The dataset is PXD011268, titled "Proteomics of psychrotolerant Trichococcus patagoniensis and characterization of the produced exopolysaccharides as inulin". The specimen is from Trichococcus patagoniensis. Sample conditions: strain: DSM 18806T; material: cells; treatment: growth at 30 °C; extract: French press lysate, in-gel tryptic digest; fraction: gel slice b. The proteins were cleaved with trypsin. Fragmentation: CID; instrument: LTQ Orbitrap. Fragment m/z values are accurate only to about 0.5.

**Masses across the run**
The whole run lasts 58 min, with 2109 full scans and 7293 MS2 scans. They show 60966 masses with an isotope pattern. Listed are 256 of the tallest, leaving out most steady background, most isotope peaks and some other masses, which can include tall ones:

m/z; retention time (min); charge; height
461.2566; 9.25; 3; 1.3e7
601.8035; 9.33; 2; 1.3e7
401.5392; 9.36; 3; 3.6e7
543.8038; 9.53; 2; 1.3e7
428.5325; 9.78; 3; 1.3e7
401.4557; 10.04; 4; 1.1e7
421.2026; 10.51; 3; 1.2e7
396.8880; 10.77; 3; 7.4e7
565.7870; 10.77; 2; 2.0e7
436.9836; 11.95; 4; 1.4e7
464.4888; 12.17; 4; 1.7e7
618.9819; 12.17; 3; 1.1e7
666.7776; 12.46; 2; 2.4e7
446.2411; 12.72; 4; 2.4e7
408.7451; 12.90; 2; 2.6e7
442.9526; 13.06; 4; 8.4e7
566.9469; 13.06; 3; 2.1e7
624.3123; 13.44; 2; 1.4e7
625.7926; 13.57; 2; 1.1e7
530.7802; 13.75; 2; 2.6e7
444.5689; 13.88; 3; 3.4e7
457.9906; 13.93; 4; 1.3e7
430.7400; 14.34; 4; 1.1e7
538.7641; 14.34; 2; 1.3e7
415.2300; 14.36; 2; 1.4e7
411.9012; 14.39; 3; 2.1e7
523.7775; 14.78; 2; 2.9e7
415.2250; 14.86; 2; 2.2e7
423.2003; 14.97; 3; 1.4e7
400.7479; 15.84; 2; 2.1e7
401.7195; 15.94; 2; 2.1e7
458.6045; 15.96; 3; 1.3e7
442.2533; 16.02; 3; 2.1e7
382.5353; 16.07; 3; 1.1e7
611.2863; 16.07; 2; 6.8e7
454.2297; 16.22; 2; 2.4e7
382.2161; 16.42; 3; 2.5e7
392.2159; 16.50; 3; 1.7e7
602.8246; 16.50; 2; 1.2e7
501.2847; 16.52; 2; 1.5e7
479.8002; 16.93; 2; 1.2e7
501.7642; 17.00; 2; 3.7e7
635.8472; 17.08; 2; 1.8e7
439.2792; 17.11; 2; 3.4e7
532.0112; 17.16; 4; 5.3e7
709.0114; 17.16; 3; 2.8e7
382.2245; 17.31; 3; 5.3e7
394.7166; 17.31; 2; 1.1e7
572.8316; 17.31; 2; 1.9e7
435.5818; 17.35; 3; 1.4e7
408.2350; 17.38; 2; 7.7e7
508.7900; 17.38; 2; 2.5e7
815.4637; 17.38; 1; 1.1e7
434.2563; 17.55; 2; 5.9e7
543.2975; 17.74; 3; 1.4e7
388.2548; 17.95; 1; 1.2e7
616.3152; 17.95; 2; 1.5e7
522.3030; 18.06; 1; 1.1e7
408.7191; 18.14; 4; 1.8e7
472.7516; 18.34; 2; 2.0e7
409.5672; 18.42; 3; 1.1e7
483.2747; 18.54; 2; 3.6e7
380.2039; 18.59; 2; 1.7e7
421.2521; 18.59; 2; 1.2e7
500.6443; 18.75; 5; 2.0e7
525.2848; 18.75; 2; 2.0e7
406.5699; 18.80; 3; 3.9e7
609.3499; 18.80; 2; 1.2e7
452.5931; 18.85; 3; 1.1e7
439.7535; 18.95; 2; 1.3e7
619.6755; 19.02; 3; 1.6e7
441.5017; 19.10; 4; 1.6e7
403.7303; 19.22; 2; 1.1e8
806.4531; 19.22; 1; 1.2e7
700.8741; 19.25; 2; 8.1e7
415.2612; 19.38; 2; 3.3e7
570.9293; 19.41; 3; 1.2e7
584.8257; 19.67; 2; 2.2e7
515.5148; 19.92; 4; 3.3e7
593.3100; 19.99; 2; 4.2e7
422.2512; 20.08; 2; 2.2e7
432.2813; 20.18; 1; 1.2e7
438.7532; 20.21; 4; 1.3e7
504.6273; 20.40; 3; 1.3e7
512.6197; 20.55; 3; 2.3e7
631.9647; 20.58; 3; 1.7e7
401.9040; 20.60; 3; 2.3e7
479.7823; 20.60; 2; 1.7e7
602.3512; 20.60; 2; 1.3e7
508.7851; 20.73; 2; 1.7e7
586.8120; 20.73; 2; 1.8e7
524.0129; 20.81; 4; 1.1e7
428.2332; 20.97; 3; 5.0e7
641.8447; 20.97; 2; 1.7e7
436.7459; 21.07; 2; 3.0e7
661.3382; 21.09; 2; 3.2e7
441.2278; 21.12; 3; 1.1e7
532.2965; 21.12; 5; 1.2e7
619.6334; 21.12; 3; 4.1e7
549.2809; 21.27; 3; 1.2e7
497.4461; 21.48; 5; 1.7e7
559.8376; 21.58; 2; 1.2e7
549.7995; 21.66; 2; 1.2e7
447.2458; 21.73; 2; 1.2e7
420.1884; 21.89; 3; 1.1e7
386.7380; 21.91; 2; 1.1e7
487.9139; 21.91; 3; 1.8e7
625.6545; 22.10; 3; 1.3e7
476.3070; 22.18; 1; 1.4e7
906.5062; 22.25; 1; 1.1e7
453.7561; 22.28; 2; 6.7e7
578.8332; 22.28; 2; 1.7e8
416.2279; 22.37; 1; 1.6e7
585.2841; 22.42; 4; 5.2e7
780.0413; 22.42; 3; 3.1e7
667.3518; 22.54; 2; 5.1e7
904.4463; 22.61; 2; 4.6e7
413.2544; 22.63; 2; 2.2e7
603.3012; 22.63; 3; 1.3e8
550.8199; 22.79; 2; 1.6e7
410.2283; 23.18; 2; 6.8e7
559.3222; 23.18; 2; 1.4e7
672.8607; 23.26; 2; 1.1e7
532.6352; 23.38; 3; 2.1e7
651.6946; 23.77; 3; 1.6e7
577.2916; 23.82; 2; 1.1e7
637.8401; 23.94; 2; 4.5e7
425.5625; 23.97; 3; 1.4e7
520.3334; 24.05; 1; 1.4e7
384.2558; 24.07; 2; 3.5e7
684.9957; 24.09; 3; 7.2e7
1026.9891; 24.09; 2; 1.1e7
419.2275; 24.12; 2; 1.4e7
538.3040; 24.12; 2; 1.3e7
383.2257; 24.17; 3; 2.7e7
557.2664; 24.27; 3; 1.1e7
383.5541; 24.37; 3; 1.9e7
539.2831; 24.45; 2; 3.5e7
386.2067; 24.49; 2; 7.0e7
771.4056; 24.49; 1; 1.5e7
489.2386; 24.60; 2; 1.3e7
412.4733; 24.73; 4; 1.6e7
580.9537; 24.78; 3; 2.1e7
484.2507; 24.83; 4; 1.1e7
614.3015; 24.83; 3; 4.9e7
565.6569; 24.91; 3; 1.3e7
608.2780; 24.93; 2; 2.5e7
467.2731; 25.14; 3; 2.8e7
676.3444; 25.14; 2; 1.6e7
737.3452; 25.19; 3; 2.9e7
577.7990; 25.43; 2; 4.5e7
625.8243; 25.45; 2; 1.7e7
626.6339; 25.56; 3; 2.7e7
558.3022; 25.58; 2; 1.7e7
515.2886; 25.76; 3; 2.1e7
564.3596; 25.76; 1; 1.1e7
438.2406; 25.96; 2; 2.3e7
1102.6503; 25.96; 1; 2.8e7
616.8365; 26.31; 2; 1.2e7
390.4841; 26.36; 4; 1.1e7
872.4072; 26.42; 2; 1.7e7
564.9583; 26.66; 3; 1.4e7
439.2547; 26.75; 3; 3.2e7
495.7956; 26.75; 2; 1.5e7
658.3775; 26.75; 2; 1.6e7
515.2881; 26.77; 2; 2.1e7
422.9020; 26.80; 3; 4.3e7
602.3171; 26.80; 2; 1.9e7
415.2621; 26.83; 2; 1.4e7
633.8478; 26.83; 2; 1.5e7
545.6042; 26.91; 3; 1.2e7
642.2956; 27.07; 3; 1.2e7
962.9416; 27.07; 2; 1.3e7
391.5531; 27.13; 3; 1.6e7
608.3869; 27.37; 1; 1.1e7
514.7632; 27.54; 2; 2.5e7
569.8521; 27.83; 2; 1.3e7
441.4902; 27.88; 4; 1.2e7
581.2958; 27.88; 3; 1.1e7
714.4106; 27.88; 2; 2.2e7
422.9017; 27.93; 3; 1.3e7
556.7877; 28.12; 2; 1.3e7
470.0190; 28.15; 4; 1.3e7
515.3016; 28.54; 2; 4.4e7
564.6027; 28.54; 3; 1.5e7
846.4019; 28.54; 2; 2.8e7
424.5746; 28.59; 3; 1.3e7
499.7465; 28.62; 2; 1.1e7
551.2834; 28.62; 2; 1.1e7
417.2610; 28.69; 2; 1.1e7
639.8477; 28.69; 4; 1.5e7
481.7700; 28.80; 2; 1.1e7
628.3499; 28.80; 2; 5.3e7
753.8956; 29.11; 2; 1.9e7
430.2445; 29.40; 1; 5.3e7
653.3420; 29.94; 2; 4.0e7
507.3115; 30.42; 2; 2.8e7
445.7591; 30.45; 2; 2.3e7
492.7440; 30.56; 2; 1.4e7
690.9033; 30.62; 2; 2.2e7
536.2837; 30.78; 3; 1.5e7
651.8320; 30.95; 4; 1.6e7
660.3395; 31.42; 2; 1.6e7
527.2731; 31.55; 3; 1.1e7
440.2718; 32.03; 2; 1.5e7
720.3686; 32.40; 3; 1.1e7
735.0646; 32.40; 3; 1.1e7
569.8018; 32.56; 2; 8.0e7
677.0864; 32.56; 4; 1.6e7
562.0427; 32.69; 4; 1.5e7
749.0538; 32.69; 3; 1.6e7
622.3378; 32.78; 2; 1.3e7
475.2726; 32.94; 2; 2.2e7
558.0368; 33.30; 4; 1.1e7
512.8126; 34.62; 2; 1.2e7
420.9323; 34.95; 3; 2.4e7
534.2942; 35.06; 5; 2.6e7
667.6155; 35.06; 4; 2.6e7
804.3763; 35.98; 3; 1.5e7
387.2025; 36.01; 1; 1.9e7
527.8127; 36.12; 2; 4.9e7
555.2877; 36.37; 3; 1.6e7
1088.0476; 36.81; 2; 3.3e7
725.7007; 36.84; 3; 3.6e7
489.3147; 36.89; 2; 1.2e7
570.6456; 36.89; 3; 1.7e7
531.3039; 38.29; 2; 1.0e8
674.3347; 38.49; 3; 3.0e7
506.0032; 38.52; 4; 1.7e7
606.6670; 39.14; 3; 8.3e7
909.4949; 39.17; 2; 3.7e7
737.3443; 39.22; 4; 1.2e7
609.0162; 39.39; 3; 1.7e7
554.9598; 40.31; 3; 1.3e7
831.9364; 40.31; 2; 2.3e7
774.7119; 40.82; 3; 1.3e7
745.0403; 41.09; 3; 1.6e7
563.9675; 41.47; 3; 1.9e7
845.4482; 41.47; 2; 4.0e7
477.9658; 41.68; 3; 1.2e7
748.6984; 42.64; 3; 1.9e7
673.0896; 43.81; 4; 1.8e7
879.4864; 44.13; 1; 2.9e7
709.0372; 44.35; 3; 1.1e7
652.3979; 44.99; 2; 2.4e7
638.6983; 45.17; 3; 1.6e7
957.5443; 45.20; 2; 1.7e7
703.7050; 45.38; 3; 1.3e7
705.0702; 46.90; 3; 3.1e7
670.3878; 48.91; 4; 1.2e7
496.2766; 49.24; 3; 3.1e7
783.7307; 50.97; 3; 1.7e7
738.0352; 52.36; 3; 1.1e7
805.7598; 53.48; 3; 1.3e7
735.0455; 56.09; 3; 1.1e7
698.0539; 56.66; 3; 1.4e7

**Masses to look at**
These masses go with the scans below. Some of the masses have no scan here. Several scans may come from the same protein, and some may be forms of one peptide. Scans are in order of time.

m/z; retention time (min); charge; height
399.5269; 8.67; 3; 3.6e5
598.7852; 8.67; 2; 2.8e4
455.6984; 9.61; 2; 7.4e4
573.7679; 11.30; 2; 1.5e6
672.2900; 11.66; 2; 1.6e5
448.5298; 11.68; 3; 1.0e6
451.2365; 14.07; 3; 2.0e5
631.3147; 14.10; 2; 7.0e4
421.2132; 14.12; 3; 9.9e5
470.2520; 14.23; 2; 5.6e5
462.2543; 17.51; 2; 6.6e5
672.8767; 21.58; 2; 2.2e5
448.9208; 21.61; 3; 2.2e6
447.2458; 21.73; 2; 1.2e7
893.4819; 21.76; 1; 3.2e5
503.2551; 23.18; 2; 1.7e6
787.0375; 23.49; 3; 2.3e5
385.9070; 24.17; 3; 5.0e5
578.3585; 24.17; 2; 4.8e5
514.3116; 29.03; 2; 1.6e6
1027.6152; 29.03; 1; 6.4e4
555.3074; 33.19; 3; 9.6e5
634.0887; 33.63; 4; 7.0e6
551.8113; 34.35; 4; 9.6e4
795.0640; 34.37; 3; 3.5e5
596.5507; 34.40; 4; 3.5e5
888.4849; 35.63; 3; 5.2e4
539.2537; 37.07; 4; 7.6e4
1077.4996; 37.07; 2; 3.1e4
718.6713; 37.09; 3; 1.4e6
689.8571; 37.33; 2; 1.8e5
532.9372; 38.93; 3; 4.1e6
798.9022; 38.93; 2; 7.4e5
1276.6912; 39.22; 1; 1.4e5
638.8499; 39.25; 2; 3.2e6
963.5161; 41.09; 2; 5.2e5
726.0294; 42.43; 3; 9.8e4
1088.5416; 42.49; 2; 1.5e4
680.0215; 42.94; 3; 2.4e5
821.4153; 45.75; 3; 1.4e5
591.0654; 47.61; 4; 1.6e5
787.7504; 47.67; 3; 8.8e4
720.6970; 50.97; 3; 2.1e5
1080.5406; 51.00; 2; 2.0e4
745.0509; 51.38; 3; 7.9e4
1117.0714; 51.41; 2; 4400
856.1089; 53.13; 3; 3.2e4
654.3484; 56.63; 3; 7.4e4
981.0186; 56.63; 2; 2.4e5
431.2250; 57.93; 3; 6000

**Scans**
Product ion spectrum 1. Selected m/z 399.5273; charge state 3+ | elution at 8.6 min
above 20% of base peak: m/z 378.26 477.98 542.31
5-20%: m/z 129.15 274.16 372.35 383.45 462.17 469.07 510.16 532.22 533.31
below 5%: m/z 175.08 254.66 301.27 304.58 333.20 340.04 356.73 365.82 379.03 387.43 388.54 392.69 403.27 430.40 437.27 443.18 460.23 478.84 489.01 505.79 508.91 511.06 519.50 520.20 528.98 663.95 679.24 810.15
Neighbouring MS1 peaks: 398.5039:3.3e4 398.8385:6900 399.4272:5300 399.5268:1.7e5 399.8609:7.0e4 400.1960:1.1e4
Peak assignments: 175.08 is y1 +R, 274.16 is y2 +V, 403.27 is y3 +E, 532.22 is y4 +E, 679.24 is y5 +M[Oxidation], 340.04 is y5++, 477.98 is y7++ +EM[Oxidation], 542.31 is y8++ +K, 333.20 is b5++, 462.17 is b7++ +EE, 469.07 is y7-H2O++, 533.31 is y8-H2O++
Proposed sequence: IKEM[Oxidation]M[Oxidation]EEVR (confident)

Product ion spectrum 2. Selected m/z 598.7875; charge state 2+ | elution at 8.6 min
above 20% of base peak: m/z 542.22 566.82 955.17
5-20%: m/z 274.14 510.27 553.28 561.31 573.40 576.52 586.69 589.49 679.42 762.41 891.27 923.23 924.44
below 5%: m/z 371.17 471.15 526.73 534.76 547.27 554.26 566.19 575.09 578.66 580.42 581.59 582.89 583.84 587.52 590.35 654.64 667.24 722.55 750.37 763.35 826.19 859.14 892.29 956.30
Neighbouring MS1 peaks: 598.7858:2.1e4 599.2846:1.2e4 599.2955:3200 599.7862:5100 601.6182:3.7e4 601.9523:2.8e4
Peak assignments: 274.14 is y2 +VR, 826.19 is y6, 955.17 is y7 +E, 542.22 is y8++ +K, 371.17 is b3 +IKE, 923.23 is b7, 589.49 is precursor-H2O++, 956.30 is y7 13C
Proposed sequence: IKEM[Oxidation]M[Oxidation]EEVR (confident)

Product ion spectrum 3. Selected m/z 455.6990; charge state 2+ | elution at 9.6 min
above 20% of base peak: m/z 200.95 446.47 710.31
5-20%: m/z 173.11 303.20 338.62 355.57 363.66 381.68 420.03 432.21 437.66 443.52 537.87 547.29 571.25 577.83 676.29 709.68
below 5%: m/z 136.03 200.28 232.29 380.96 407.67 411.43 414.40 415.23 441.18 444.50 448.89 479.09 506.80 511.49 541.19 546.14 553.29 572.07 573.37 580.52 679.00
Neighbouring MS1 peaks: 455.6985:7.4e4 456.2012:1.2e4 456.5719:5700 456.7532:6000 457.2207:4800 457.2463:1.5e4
Peak assignments: 232.29 is y2 +GR, 303.20 is y3 +A, 432.21 is y4 +E, 547.29 is y5 +D, 710.31 is y6 +Y, 355.57 is y6++, 200.95 is b2 +AE, 479.09 is b4 +YD, 415.23 is y4-NH3, 173.11 is a2, 446.47 is precursor-H2O++, 136.03 is immonium Y
Proposed sequence: AEYDEAGR (confident)

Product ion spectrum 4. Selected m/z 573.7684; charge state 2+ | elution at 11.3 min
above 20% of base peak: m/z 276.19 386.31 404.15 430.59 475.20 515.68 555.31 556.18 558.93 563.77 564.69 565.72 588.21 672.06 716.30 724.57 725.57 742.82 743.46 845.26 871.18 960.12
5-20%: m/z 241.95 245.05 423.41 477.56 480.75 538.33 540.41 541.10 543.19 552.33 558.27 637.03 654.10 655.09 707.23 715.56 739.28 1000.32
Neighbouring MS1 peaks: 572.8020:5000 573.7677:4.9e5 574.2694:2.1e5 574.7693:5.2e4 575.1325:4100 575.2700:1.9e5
Peak assignments: 276.19 is y2 +EK, 404.15 is y3 +Q, 475.20 is y4 +A, 588.21 is y5 +L, 716.30 is y6 +Q, 845.26 is y7 +E, 423.41 is y7++, 960.12 is y8 +D, 480.75 is y8++, 538.33 is y9++ +D, 558.93 is b5, 672.06 is b6 +L, 871.18 is b8 +AQ, 1000.32 is b9 +E, 541.10 is b5-H2O, 654.10 is b6-H2O, 564.69 is precursor-H2O++
Proposed sequence: ADDEQLAQEK (confident)

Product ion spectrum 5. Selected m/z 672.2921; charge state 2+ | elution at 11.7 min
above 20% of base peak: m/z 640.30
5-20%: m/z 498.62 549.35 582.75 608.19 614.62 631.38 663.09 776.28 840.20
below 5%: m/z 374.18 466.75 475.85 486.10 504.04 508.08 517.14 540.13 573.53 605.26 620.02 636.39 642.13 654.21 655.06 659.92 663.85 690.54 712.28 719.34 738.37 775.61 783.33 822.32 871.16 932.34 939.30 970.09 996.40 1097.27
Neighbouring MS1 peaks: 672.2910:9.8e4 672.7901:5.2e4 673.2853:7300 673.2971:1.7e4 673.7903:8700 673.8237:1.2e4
Peak assignments: 374.18 is y3 +AKR, 783.33 is y6 +M[Oxidation]M[Oxidation]D, 840.20 is y7 +G, 939.30 is y8 +V, 996.40 is y9 +G, 498.62 is y9++, 549.35 is y10++ +T, 614.62 is y11++ +M, 663.09 is precursor-H2O++
Proposed sequence: DMTGVGM[Oxidation]M[Oxidation]DAKR (confident)

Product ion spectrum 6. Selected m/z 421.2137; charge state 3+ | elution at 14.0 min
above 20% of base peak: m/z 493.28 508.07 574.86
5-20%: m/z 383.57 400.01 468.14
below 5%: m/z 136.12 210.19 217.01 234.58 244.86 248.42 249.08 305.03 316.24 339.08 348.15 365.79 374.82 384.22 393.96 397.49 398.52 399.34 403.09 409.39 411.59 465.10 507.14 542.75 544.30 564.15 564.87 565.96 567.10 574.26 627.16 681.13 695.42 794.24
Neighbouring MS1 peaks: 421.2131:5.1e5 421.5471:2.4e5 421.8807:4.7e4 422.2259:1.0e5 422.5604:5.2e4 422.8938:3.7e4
Peak assignments: 305.03 is y3 +GTK, 468.14 is y4 +Y, 493.28 is y8++, 574.86 is y9++ +Y, 383.57 is y9+++, 217.01 is b3++ +IYR, 348.15 is b5++ +DM[Oxidation], 794.24 is b6 +V, 397.49 is b6++, 508.07 is b8++ +YG, 249.08 is a2
Proposed sequence: IYRDM[Oxidation]VYGTK (confident)

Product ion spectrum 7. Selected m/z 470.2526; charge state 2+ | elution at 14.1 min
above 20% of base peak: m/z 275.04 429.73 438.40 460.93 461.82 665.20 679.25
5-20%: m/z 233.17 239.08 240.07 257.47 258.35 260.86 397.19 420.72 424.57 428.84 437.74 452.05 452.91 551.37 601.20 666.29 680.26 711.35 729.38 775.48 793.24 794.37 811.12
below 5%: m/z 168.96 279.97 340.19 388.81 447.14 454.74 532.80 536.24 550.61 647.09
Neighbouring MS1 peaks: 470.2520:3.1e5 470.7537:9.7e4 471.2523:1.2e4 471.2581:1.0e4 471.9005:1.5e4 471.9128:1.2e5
Peak assignments: 275.04 is y2 +QK, 551.37 is y4 +FE, 679.25 is y5 +K, 340.19 is y5++, 536.24 is b4, 665.20 is b5 +E, 793.24 is b6 +Q, 233.17 is a2, 460.93 is precursor-H2O++, 666.29 is b5 13C, 680.26 is y5 13C, 794.37 is b6 13C
Proposed sequence: M[Oxidation]LKFEQK (probable)

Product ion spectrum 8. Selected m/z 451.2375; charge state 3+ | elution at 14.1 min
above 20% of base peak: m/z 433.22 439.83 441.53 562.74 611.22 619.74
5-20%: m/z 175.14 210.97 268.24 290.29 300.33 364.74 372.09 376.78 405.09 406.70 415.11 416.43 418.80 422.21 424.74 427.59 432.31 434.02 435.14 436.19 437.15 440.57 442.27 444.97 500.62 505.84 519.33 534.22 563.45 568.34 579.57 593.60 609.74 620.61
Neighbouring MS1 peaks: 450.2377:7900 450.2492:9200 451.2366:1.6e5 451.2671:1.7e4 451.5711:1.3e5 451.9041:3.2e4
Peak assignments: 175.14 is y1 +R, 416.43 is y3 +LK, 290.29 is y4++ +Y, 441.53 is y7++ +QSS, 505.84 is y8++ +E, 562.74 is y9++ +N, 619.74 is y10++ +N, 300.33 is b5++, 432.31 is y7-H2O++
Proposed sequence: INNEQSSYLKR (confident)

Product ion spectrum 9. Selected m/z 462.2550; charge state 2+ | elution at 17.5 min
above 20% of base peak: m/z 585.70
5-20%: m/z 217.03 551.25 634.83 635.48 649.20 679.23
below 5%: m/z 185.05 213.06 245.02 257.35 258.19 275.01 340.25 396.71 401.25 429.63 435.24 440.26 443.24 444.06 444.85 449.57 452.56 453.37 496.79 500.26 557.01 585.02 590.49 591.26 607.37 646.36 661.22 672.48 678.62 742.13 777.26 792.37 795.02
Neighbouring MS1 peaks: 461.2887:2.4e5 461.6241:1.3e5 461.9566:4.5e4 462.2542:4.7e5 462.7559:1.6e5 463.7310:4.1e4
Relative to scan 7, the neutral mass is about 16.00 Da lighter. Shared peaks include scan 7's y2, y4, y5 and y5++. Moved by the same mass: that scan's b5 to 649.20, b6 to 777.26.
Peak assignments: 275.01 is y2 +QK, 551.25 is y4 +FE, 679.23 is y5 +K, 340.25 is y5++, 792.37 is y6 +L, 245.02 is b2 +ML, 649.20 is b5 +KFE, 777.26 is b6 +Q, 217.03 is a2
Proposed sequence: MLKFEQK (confident)

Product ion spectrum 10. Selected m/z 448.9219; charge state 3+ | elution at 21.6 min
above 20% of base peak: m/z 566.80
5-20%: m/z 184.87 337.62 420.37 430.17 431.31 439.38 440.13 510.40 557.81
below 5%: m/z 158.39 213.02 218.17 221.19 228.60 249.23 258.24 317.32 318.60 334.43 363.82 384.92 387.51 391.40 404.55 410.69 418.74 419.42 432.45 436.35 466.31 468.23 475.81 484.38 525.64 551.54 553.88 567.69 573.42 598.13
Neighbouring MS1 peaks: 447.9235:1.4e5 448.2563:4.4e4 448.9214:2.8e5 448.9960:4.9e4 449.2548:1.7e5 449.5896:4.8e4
Peak assignments: 566.80 is y10++, 213.02 is b2 +LV, 440.13 is b4 +IN, 557.81 is y10-H2O++
Proposed sequence: LVINSLGKTEDR (likely)

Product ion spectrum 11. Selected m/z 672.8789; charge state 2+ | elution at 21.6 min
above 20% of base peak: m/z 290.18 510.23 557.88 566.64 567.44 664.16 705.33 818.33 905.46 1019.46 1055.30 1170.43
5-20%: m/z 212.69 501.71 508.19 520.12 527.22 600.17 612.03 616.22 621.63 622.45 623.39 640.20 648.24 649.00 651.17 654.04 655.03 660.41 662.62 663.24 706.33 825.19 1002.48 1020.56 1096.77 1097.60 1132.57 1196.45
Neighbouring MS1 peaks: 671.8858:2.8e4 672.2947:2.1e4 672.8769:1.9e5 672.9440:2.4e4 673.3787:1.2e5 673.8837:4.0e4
Peak assignments: 290.18 is y2 +DR, 520.12 is y4 +TE, 648.24 is y5 +K, 705.33 is y6 +G, 818.33 is y7 +L, 905.46 is y8 +S, 1019.46 is y9 +N, 1132.57 is y10 +I, 566.64 is y10++, 616.22 is y11++ +V, 527.22 is b5, 640.20 is b6 +L, 825.19 is b8 +GK, 1055.30 is b10 +TE, 1170.43 is b11 +D, 1002.48 is y9-NH3, 557.88 is y10-H2O++, 622.45 is b6-H2O, 510.23 is b5-NH3 or y9++, 664.16 is precursor-H2O++, 706.33 is y6 13C, 1020.56 is y9 13C
Proposed sequence: LVINSLGKTEDR (confident)

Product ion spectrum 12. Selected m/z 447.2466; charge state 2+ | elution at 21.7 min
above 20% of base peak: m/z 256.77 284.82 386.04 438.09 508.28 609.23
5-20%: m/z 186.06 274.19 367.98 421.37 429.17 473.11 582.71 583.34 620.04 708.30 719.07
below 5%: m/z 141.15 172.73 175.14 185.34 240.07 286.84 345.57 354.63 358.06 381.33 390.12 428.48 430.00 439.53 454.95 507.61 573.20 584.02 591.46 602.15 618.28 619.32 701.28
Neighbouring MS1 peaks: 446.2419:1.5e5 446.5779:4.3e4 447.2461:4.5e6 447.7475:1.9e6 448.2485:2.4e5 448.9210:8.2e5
Peak assignments: 175.14 is y1 +R, 274.19 is y2 +V, 421.37 is y3 +F, 508.28 is y4 +S, 609.23 is y5 +T, 708.30 is y6 +V, 354.63 is y6++, 390.12 is y7++ +A, 186.06 is b3 +GGA, 284.82 is b4 +V, 386.04 is b5 +T, 473.11 is b6 +S, 620.04 is b7 +F, 719.07 is b8 +V, 367.98 is b5-H2O, 602.15 is b7-H2O, 701.28 is b8-H2O, 358.06 is a5, 438.09 is precursor-H2O++
Proposed sequence: GGAVTSFVR (confident)

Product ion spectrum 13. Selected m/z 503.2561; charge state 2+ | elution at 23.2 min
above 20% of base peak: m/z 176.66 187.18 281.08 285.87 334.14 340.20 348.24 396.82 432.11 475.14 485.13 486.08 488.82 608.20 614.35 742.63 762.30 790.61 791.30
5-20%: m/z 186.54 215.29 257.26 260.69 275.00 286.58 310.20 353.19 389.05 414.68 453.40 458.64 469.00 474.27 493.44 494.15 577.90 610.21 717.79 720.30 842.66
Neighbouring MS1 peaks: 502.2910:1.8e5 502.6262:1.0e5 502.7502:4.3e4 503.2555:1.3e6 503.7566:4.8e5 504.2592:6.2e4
Peak assignments: none made
Proposed sequence: unassigned

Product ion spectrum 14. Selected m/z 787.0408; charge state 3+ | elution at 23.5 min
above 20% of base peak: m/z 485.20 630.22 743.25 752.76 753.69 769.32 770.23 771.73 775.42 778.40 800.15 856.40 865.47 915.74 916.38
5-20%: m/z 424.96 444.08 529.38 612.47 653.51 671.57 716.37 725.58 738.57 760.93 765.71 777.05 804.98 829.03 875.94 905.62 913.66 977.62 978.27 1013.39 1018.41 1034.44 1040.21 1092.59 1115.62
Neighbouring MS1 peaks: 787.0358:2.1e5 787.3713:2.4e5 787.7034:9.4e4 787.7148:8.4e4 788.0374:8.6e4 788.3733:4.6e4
Peak assignments: 529.38 is y5, 630.22 is y6 +T, 743.25 is y7 +L, 753.69 is y14++, 1034.44 is y19++, 1115.62 is y20++ +Y, 716.37 is b12++, 865.47 is b15++ +GQL, 915.74 is b16++ +T, 856.40 is b15-H2O++
Proposed sequence: EYNGYKVYDNQGGQLTPDAAR (probable)

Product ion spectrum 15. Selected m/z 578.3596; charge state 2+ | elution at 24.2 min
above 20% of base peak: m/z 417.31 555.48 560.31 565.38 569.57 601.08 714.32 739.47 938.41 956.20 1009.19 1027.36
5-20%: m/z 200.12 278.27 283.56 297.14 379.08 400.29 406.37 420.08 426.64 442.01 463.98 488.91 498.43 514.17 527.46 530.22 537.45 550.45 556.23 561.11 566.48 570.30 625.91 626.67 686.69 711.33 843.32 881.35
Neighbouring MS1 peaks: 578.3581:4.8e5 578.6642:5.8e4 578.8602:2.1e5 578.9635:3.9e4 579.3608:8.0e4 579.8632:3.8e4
Peak assignments: 417.31 is y4, 530.22 is y5 +I, 601.08 is y6 +A, 714.32 is y7 +L, 843.32 is y8 +E, 956.20 is y9 +L, 1027.36 is y10 +A, 514.17 is y10++, 200.12 is b2 +KA, 442.01 is b4 +LE, 278.27 is b5++ +L, 739.47 is b7 +AI, 938.41 is b9 +AQ, 711.33 is a7, 569.57 is precursor-H2O++
Proposed sequence: KALELAIAQAK (confident)

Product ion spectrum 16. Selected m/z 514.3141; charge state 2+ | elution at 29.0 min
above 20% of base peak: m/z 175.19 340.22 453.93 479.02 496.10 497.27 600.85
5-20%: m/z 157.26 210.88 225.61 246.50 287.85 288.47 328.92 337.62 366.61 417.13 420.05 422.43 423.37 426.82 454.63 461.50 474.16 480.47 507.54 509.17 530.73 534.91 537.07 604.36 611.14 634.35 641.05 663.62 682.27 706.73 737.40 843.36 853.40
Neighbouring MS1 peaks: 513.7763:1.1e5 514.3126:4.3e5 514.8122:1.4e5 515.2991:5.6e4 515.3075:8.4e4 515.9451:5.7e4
Compared with scan 15, this peptide measures about 128.09 Da lighter. The peaks in common include scan 15's y4 and y8. Shifted by that mass: that scan's b7 to 611.14 (b6 here).
Peak assignments: 417.13 is y4, 843.36 is y8, 422.43 is y8++, 479.02 is y9++ +L, 611.14 is b6, 682.27 is b7 +A, 157.26 is a2, 853.40 is a9
Proposed sequence: ALELAIAQAK (probable)

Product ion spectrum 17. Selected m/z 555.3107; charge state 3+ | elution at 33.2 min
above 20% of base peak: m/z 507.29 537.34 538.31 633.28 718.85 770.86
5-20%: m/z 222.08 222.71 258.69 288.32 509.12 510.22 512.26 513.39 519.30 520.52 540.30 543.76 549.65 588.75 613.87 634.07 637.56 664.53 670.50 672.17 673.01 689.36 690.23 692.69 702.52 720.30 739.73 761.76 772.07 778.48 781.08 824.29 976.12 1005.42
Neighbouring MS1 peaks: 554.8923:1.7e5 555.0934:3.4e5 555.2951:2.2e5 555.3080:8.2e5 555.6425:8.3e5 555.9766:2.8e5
Peak assignments: none made
Proposed sequence: no reliable match

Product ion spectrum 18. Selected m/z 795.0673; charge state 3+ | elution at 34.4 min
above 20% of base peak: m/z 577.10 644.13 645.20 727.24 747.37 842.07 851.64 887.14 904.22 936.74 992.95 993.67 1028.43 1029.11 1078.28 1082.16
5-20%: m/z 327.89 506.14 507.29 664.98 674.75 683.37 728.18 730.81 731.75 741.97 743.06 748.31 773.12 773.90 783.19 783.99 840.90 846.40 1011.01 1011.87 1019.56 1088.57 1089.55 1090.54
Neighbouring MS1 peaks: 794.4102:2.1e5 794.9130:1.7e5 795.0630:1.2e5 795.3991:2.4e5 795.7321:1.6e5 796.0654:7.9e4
Peak assignments: 644.13 is y6, 904.22 is y8 +LF, 783.19 is y14++, 851.64 is y15++ +H, 887.14 is y16++ +A, 936.74 is y17++ +V, 992.95 is y18++ +L, 1028.43 is y19++ +A, 1078.28 is y20++ +V, 773.90 is y14-H2O++, 1019.56 is y19-H2O++, 645.20 is y6 13C
Proposed sequence: NNVALVAHTEDDSLLFGGVM[Oxidation]HK (probable)

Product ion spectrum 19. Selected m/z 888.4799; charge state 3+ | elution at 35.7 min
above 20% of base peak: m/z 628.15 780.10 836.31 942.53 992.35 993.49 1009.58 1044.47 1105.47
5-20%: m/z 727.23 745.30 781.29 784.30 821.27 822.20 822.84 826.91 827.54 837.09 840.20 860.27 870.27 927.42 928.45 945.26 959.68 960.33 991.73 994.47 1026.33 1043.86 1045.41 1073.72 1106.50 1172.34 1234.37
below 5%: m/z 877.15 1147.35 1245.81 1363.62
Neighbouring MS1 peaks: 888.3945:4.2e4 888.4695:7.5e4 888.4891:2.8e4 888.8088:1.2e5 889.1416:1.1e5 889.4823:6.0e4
Peak assignments: 992.35 is y9, 1105.47 is y10 +L, 1234.37 is y11 +E, 860.27 is y15++, 960.33 is y17++ +SI, 1009.58 is y18++ +V, 1073.72 is y19++ +K, 784.30 is y21+++ +GF, 745.30 is b7, 1044.47 is b10 +SIV, 780.10 is b14++, 836.31 is b15++ +L, 942.53 is b17++ +PD, 628.15 is b6-H2O, 727.23 is b7-H2O, 927.42 is b9-H2O, 827.54 is b15-H2O++, 993.49 is y9 13C, 1045.41 is b10 13C, 1106.50 is y10 13C
Proposed sequence: ALEGFKVSIVKEQELPDGNFSTVR (probable)

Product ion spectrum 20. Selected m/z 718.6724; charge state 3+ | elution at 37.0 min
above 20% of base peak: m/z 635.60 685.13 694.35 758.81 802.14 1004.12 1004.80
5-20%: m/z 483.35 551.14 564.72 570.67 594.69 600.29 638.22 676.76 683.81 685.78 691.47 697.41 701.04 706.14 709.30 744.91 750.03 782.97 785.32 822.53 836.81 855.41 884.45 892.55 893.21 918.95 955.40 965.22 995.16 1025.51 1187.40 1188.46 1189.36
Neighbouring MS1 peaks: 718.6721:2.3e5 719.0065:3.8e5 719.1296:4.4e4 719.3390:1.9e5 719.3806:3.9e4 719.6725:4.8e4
Peak assignments: 551.14 is y5, 638.22 is y6 +S, 785.32 is y7 +F, 884.45 is y8 +V, 955.40 is y9 +A, 564.72 is b10++, 600.29 is b11++ +A, 635.60 is b12++ +A, 685.13 is b13++ +V, 758.81 is b14++ +F, 802.14 is b15++ +S, 1004.12 is b19++, 750.03 is b14-H2O++, 836.81 is b16-H2O++, 676.76 is b13-NH3++ or b13-H2O++
Proposed sequence: NHSQQFAEDAAAVFSSM[Oxidation]GIK (probable)

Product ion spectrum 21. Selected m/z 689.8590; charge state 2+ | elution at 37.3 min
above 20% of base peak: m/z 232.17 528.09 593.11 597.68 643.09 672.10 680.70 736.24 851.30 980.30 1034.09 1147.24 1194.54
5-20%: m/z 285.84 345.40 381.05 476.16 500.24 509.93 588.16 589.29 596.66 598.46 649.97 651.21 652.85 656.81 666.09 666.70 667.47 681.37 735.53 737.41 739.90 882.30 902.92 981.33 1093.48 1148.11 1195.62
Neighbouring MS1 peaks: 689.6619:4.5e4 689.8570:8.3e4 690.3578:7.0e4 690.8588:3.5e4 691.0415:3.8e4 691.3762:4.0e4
Peak assignments: 232.17 is y2 +GR, 476.16 is y4 +MI, 736.24 is y6 +PY, 851.30 is y7 +D, 980.30 is y8 +E, 1093.48 is y9 +L, 1194.54 is y10 +T, 597.68 is y10++, 285.84 is b3 +AIT, 528.09 is b5 +LE, 643.09 is b6 +D, 1147.24 is b10, 381.05 is b4-H2O, 500.24 is a5, 680.70 is precursor-H2O++, 737.41 is y6 13C, 981.33 is y8 13C, 1148.11 is b10 13C, 1195.62 is y10 13C
Proposed sequence: AITLEDPYMIGR (confident)

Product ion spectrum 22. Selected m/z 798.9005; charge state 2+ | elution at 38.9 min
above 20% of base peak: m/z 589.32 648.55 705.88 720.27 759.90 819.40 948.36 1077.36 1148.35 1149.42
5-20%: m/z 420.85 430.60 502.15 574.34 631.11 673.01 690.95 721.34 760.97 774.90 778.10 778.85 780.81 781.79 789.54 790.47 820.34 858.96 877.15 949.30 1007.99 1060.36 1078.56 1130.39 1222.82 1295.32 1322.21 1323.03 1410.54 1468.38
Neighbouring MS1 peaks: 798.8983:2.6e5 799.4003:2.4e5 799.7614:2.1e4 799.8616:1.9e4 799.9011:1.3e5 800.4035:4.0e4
Peak assignments: 589.32 is y5, 720.27 is y6 +M, 819.40 is y7 +V, 948.36 is y8 +E, 1077.36 is y9 +E, 1148.35 is y10 +A, 1295.32 is y11 +F, 648.55 is y11++, 1410.54 is y12 +D, 705.88 is y12++, 778.10 is b7, 877.15 is b8 +V, 1322.21 is b12, 1060.36 is y9-NH3, 1130.39 is y10-H2O, 631.11 is b6-H2O, 420.85 is a4, 502.15 is y4 or b5-H2O, 789.54 is precursor-H2O++, 721.34 is y6 13C, 820.34 is y7 13C, 949.30 is y8 13C, 1149.42 is y10 13C, 1323.03 is b12 13C
Proposed sequence: SVDFAEEVMSQVKK (confident)

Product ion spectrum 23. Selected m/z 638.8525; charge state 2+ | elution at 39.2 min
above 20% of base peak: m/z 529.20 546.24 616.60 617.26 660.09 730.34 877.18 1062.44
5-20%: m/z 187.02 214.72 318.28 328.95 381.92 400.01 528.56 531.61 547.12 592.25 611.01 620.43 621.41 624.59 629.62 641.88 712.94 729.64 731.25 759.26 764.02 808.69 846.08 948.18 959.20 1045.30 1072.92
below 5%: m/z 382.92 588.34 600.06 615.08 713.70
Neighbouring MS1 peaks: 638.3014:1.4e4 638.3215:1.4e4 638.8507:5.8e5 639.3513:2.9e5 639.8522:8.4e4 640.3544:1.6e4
Peak assignments: 546.24 is y5, 617.26 is y6 +A, 730.34 is y7 +L, 877.18 is y8 +F, 948.18 is y9 +A, 1062.44 is y10 +N, 531.61 is y10++, 588.34 is y11++ +I, 328.95 is b3 +TIN, 400.01 is b4 +A, 660.09 is b6 +FL, 846.08 is b8 +AD, 959.20 is b9 +I, 600.06 is y6-NH3, 381.92 is b4-H2O, 529.20 is b5-H2O or y5-NH3, 629.62 is precursor-H2O++
Proposed sequence: TINAFLADINGK (confident)

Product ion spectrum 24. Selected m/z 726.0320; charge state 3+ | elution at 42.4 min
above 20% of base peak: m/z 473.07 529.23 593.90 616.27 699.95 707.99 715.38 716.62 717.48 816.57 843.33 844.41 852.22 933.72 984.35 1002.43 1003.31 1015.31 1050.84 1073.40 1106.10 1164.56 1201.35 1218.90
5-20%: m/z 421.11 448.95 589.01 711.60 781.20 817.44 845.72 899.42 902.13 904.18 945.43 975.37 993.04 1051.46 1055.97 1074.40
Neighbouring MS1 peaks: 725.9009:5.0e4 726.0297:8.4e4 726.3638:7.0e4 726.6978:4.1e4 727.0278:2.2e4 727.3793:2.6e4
Peak assignments: 473.07 is y3 +YYK, 1051.46 is y8, 1164.56 is y9 +I, 529.23 is b5, 715.38 is b7 +VS, 899.42 is b9 +AL, 707.99 is b13++, 781.20 is b14++ +M[Oxidation], 852.22 is b16++ +AA, 933.72 is b17++ +Y, 1015.31 is b18++ +Y
Proposed sequence: DKDAVVSALLIC[Carbamidomethyl]EM[Oxidation]AAYYK (confident)

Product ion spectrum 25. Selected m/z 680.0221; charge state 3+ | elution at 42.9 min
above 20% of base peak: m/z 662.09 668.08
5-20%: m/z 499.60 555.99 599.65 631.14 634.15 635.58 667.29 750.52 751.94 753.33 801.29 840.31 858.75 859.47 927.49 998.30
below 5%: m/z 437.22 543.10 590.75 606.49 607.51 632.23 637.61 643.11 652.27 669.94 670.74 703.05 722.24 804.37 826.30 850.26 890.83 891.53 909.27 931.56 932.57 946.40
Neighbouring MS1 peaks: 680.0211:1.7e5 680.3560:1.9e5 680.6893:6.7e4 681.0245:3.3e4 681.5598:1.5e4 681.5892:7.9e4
Peak assignments: 437.22 is y3 +DFR, 652.27 is y5 +NT, 753.33 is y6 +T, 840.31 is y7 +S, 927.49 is y8 +S, 499.60 is b9++, 599.65 is b11++ +LS, 858.75 is b16++, 932.57 is b17++ +F, 634.15 is y5-H2O or b12-H2O++
Proposed sequence: QTKIDIDALLSSTNTDFR (confident)

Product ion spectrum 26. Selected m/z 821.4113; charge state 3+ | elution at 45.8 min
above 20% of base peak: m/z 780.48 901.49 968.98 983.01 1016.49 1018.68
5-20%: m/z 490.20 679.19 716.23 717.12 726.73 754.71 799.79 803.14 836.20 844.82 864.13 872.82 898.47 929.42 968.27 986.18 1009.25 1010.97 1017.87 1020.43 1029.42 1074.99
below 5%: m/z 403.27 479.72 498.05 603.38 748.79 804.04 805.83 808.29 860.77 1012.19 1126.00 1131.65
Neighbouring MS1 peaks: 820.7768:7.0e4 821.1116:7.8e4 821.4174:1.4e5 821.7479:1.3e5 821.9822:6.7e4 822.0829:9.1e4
Peak assignments: 780.48 is y13++, 844.82 is y14++ +E, 901.49 is y15++ +L, 983.01 is y16++ +Y, 1018.68 is y17++ +A, 1074.99 is y18++ +I, 1131.65 is y19++ +L, 754.71 is y19+++, 929.42 is b16++, 836.20 is y14-H2O++ or y14-NH3++
Proposed sequence: EALIAYLEPFHDELSKDSQTR (probable)

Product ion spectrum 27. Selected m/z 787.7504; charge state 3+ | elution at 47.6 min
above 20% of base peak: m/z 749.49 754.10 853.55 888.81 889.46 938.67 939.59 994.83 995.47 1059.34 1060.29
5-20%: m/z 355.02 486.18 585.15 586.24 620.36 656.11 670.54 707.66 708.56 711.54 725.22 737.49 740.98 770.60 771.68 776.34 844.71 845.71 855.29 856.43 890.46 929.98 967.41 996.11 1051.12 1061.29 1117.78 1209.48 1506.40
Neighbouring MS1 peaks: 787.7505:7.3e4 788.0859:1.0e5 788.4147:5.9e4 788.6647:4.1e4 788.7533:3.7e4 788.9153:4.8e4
Peak assignments: 967.41 is y8, 1209.48 is y10 +LE, 754.10 is y13++ +PSI, 853.55 is y15++ +QA, 889.46 is y16++ +A, 938.67 is y17++ +V, 995.47 is y18++ +I, 1059.34 is y19++ +E, 749.49 is y20+++ +K, 486.18 is b4, 585.15 is b5 +V, 656.11 is b6 +A, 855.29 is b8 +QA, 355.02 is b3-H2O
Proposed sequence: DKEIVAQAPSILEFLSDDSRK (confident)

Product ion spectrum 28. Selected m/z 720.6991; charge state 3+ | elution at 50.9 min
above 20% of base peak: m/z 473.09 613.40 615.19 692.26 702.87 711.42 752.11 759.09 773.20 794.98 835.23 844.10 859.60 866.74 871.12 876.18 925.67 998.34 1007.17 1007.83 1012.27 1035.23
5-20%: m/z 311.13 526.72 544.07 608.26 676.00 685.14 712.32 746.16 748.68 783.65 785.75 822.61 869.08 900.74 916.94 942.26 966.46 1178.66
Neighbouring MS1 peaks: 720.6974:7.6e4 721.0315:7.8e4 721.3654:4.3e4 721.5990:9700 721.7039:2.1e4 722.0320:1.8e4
Against scan 24, the neutral mass is about 16.00 Da lighter. Shared peaks include scan 24's y3. Shifted by that mass, divided by the ion's charge: scan 24's b14++ to 773.20, b16++ to 844.10, b17++ to 925.67, y8 to 1035.23.
Peak assignments: 473.09 is y3 +YYK, 544.07 is y4 +A, 615.19 is y5 +A, 746.16 is y6 +M, 1035.23 is y8 +C[Carbamidomethyl]E, 1012.27 is b10, 773.20 is b14++, 844.10 is b16++ +AA, 925.67 is b17++ +Y, 1007.83 is b18++ +Y, 835.23 is b16-H2O++, 916.94 is b17-H2O++, 998.34 is b18-H2O++
Proposed sequence: DKDAVVSALLIC[Carbamidomethyl]EMAAYYK (probable)

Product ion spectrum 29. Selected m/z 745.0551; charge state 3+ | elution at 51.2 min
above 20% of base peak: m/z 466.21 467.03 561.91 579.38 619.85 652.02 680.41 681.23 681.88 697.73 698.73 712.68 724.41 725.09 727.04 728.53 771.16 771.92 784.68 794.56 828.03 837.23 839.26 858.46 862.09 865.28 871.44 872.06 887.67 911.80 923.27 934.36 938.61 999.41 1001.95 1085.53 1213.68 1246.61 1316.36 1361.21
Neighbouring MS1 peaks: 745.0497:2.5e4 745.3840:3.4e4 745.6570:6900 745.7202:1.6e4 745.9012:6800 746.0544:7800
Peak assignments: 579.38 is y5, 839.26 is y7 +FL, 784.68 is b7, 828.03 is b15++, 871.44 is b16++ +S
Proposed sequence: DKEIVAQAPSILEFLSDDSR (probable)

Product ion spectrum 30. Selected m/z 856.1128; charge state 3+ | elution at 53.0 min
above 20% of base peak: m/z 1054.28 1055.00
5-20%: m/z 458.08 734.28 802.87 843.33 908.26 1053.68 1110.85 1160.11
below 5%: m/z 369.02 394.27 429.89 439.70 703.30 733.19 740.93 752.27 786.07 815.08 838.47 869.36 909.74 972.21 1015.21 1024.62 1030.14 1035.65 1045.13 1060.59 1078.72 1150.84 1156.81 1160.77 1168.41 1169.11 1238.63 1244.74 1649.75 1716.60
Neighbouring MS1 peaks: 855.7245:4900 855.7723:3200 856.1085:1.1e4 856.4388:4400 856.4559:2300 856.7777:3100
Peak assignments: 1054.28 is y17++, 1110.85 is y18++ +I, 908.26 is b16++, 734.28 is y6-NH3, 1238.63 is y21-H2O++, 458.08 is b5 or y7++
Proposed sequence: ASSVIPFFPVYC[Carbamidomethyl]IGLYKVM[Oxidation]TEK selected as M+1 (probable)

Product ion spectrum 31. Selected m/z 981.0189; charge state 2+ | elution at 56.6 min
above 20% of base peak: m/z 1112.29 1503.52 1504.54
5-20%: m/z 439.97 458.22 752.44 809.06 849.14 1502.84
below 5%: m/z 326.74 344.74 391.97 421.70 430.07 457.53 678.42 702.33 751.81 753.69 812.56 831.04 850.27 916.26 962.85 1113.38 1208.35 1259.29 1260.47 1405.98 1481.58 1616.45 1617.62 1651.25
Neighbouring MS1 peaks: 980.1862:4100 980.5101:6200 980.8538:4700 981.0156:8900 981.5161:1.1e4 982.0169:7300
Peak assignments: 916.26 is y7, 1112.29 is y9 +PV, 1259.29 is y10 +F, 1503.52 is y12 +PF, 752.44 is y12++, 1616.45 is y13 +I, 809.06 is y13++, 458.22 is b5, 849.14 is b8 +PFF, 1208.35 is b11 +PVY, 1481.58 is b13 +C[Carbamidomethyl]I, 326.74 is b4-H2O, 439.97 is b5-H2O, 831.04 is b8-H2O, 430.07 is a5, 850.27 is b8 13C, 1113.38 is y9 13C, 1260.47 is y10 13C, 1504.54 is y12 13C, 1617.62 is y13 13C
Proposed sequence: ASSVIPFFPVYC[Carbamidomethyl]IGLYK (probable)

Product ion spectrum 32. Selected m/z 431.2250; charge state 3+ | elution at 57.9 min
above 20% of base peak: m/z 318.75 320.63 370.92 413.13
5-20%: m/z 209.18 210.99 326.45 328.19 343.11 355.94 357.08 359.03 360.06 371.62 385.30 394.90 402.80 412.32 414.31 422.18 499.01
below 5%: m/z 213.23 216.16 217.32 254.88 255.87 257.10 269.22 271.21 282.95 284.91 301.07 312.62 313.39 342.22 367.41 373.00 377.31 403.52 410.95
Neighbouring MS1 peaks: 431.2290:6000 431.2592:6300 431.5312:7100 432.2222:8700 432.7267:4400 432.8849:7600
Peak assignments: none made
Proposed sequence: no peptide assigned

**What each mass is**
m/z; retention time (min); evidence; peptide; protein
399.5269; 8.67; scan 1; IKEM[Oxidation]M[Oxidation]EEVR; phosphoglucomutase (alpha-D-glucose-1,6-bisphosphate-dependent) (A0A2T5IQ57)
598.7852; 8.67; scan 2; IKEM[Oxidation]M[Oxidation]EEVR; phosphoglucomutase (alpha-D-glucose-1,6-bisphosphate-dependent) (A0A2T5IQ57)
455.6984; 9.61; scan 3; AEYDEAGR; trans-2-enoyl-CoA reductase (NAD(+)) (A0A2T5IEH6)
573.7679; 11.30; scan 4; ADDEQLAQEK; phosphoglucomutase (alpha-D-glucose-1,6-bisphosphate-dependent) (A0A2T5IQ57)
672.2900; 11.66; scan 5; DMTGVGM[Oxidation]M[Oxidation]DAKR; tsf
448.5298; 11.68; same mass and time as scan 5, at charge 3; DMTGVGM[Oxidation]M[Oxidation]DAKR; tsf
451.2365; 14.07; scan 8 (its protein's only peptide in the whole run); INNEQSSYLKR; FRG domain-containing protein (A0A2T5IQ93) (rests on one peptide)
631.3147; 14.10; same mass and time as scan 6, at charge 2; IYRDM[Oxidation]VYGTK; trans-2-enoyl-CoA reductase (NAD(+)) (A0A2T5IEH6)
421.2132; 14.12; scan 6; IYRDM[Oxidation]VYGTK; trans-2-enoyl-CoA reductase (NAD(+)) (A0A2T5IEH6)
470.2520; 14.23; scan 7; M[Oxidation]LKFEQK; trans-2-enoyl-CoA reductase (NAD(+)) (A0A2T5IEH6)
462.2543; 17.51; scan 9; MLKFEQK; trans-2-enoyl-CoA reductase (NAD(+)) (A0A2T5IEH6)
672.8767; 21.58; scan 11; LVINSLGKTEDR; hisS
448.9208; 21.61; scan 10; LVINSLGKTEDR (uncertain); hisS, if the peptide is right
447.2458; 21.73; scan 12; GGAVTSFVR; tsf
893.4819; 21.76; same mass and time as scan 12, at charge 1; GGAVTSFVR; tsf
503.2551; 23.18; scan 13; no label; -
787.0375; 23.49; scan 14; EYNGYKVYDNQGGQLTPDAAR; phosphoglucomutase (alpha-D-glucose-1,6-bisphosphate-dependent) (A0A2T5IQ57)
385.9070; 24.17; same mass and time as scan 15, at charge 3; KALELAIAQAK; phosphoglucomutase (alpha-D-glucose-1,6-bisphosphate-dependent) (A0A2T5IQ57)
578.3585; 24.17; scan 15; KALELAIAQAK; phosphoglucomutase (alpha-D-glucose-1,6-bisphosphate-dependent) (A0A2T5IQ57)
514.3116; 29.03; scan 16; ALELAIAQAK; phosphoglucomutase (alpha-D-glucose-1,6-bisphosphate-dependent) (A0A2T5IQ57)
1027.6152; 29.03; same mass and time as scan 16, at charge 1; ALELAIAQAK; phosphoglucomutase (alpha-D-glucose-1,6-bisphosphate-dependent) (A0A2T5IQ57)
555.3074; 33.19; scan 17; no label; -
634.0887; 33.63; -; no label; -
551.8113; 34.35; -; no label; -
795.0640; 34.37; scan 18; NNVALVAHTEDDSLLFGGVM[Oxidation]HK; pyrC
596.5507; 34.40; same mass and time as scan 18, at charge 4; NNVALVAHTEDDSLLFGGVM[Oxidation]HK; pyrC
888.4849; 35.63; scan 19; ALEGFKVSIVKEQELPDGNFSTVR; phosphoglucomutase (alpha-D-glucose-1,6-bisphosphate-dependent) (A0A2T5IQ57)
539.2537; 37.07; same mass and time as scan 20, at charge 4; NHSQQFAEDAAAVFSSM[Oxidation]GIK; phosphoglucomutase (alpha-D-glucose-1,6-bisphosphate-dependent) (A0A2T5IQ57)
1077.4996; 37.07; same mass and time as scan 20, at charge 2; NHSQQFAEDAAAVFSSM[Oxidation]GIK; phosphoglucomutase (alpha-D-glucose-1,6-bisphosphate-dependent) (A0A2T5IQ57)
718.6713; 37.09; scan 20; NHSQQFAEDAAAVFSSM[Oxidation]GIK; phosphoglucomutase (alpha-D-glucose-1,6-bisphosphate-dependent) (A0A2T5IQ57)
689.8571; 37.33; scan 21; AITLEDPYMIGR; deoB
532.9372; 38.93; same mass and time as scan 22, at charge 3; SVDFAEEVMSQVKK; tsf
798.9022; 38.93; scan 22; SVDFAEEVMSQVKK; tsf
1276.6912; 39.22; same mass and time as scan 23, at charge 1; TINAFLADINGK; trans-2-enoyl-CoA reductase (NAD(+)) (A0A2T5IEH6)
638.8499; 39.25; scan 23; TINAFLADINGK; trans-2-enoyl-CoA reductase (NAD(+)) (A0A2T5IEH6)
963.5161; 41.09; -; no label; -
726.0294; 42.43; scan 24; DKDAVVSALLIC[Carbamidomethyl]EM[Oxidation]AAYYK; phosphoglucomutase (alpha-D-glucose-1,6-bisphosphate-dependent) (A0A2T5IQ57)
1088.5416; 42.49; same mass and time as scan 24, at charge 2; DKDAVVSALLIC[Carbamidomethyl]EM[Oxidation]AAYYK; phosphoglucomutase (alpha-D-glucose-1,6-bisphosphate-dependent) (A0A2T5IQ57)
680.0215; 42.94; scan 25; QTKIDIDALLSSTNTDFR; Pyruvate dehydrogenase E1 component subunit alpha (A0A2T5IRE5)
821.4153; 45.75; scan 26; EALIAYLEPFHDELSKDSQTR; hisS
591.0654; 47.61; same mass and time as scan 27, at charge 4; DKEIVAQAPSILEFLSDDSRK; hisS
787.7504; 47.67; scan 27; DKEIVAQAPSILEFLSDDSRK; hisS
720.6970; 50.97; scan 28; DKDAVVSALLIC[Carbamidomethyl]EMAAYYK; phosphoglucomutase (alpha-D-glucose-1,6-bisphosphate-dependent) (A0A2T5IQ57)
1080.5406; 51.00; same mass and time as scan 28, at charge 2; DKDAVVSALLIC[Carbamidomethyl]EMAAYYK; phosphoglucomutase (alpha-D-glucose-1,6-bisphosphate-dependent) (A0A2T5IQ57)
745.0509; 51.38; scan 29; DKEIVAQAPSILEFLSDDSR; hisS
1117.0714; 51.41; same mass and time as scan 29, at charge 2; DKEIVAQAPSILEFLSDDSR; hisS
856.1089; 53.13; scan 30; ASSVIPFFPVYC[Carbamidomethyl]IGLYKVM[Oxidation]TEK selected as M+1; trans-2-enoyl-CoA reductase (NAD(+)) (A0A2T5IEH6)
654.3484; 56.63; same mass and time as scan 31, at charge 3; ASSVIPFFPVYC[Carbamidomethyl]IGLYK; trans-2-enoyl-CoA reductase (NAD(+)) (A0A2T5IEH6)
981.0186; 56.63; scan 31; ASSVIPFFPVYC[Carbamidomethyl]IGLYK; trans-2-enoyl-CoA reductase (NAD(+)) (A0A2T5IEH6)
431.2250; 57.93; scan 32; no label; -

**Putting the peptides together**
- Scans 1, 2, 4, 14, 15, 16, 19, 20, 24 and 28: 8 peptides of phosphoglucomutase (alpha-D-glucose-1,6-bisphosphate-dependent) (C8U37_10249, A0A2T5IQ57). These scans cover residues 89-108, 144-164, 232-255, 263-273, 394-412, 450-458 and 516-525 of its 541 residues.
- Scans 3, 6, 7, 9, 23, 30 and 31: 6 peptides of trans-2-enoyl-CoA reductase (NAD(+)) (C8U37_11826, A0A2T5IEH6). These scans cover residues 1-7, 255-266, 279-300 and 313-330 of its 398 residues.
- Scans 5, 12 and 22: 3 peptides of Elongation factor Ts (tsf, A0A2T5IK99). These scans cover residues 14-25, 261-269 and 280-293 of its 293 residues.
- Scans 11, 26, 27 and 29: 4 peptides of Histidine--tRNA ligase (hisS, A0A2T5IKC9). These scans cover residues 162-173, 178-198 and 214-234 of its 440 residues. Scan 10 may belong here too.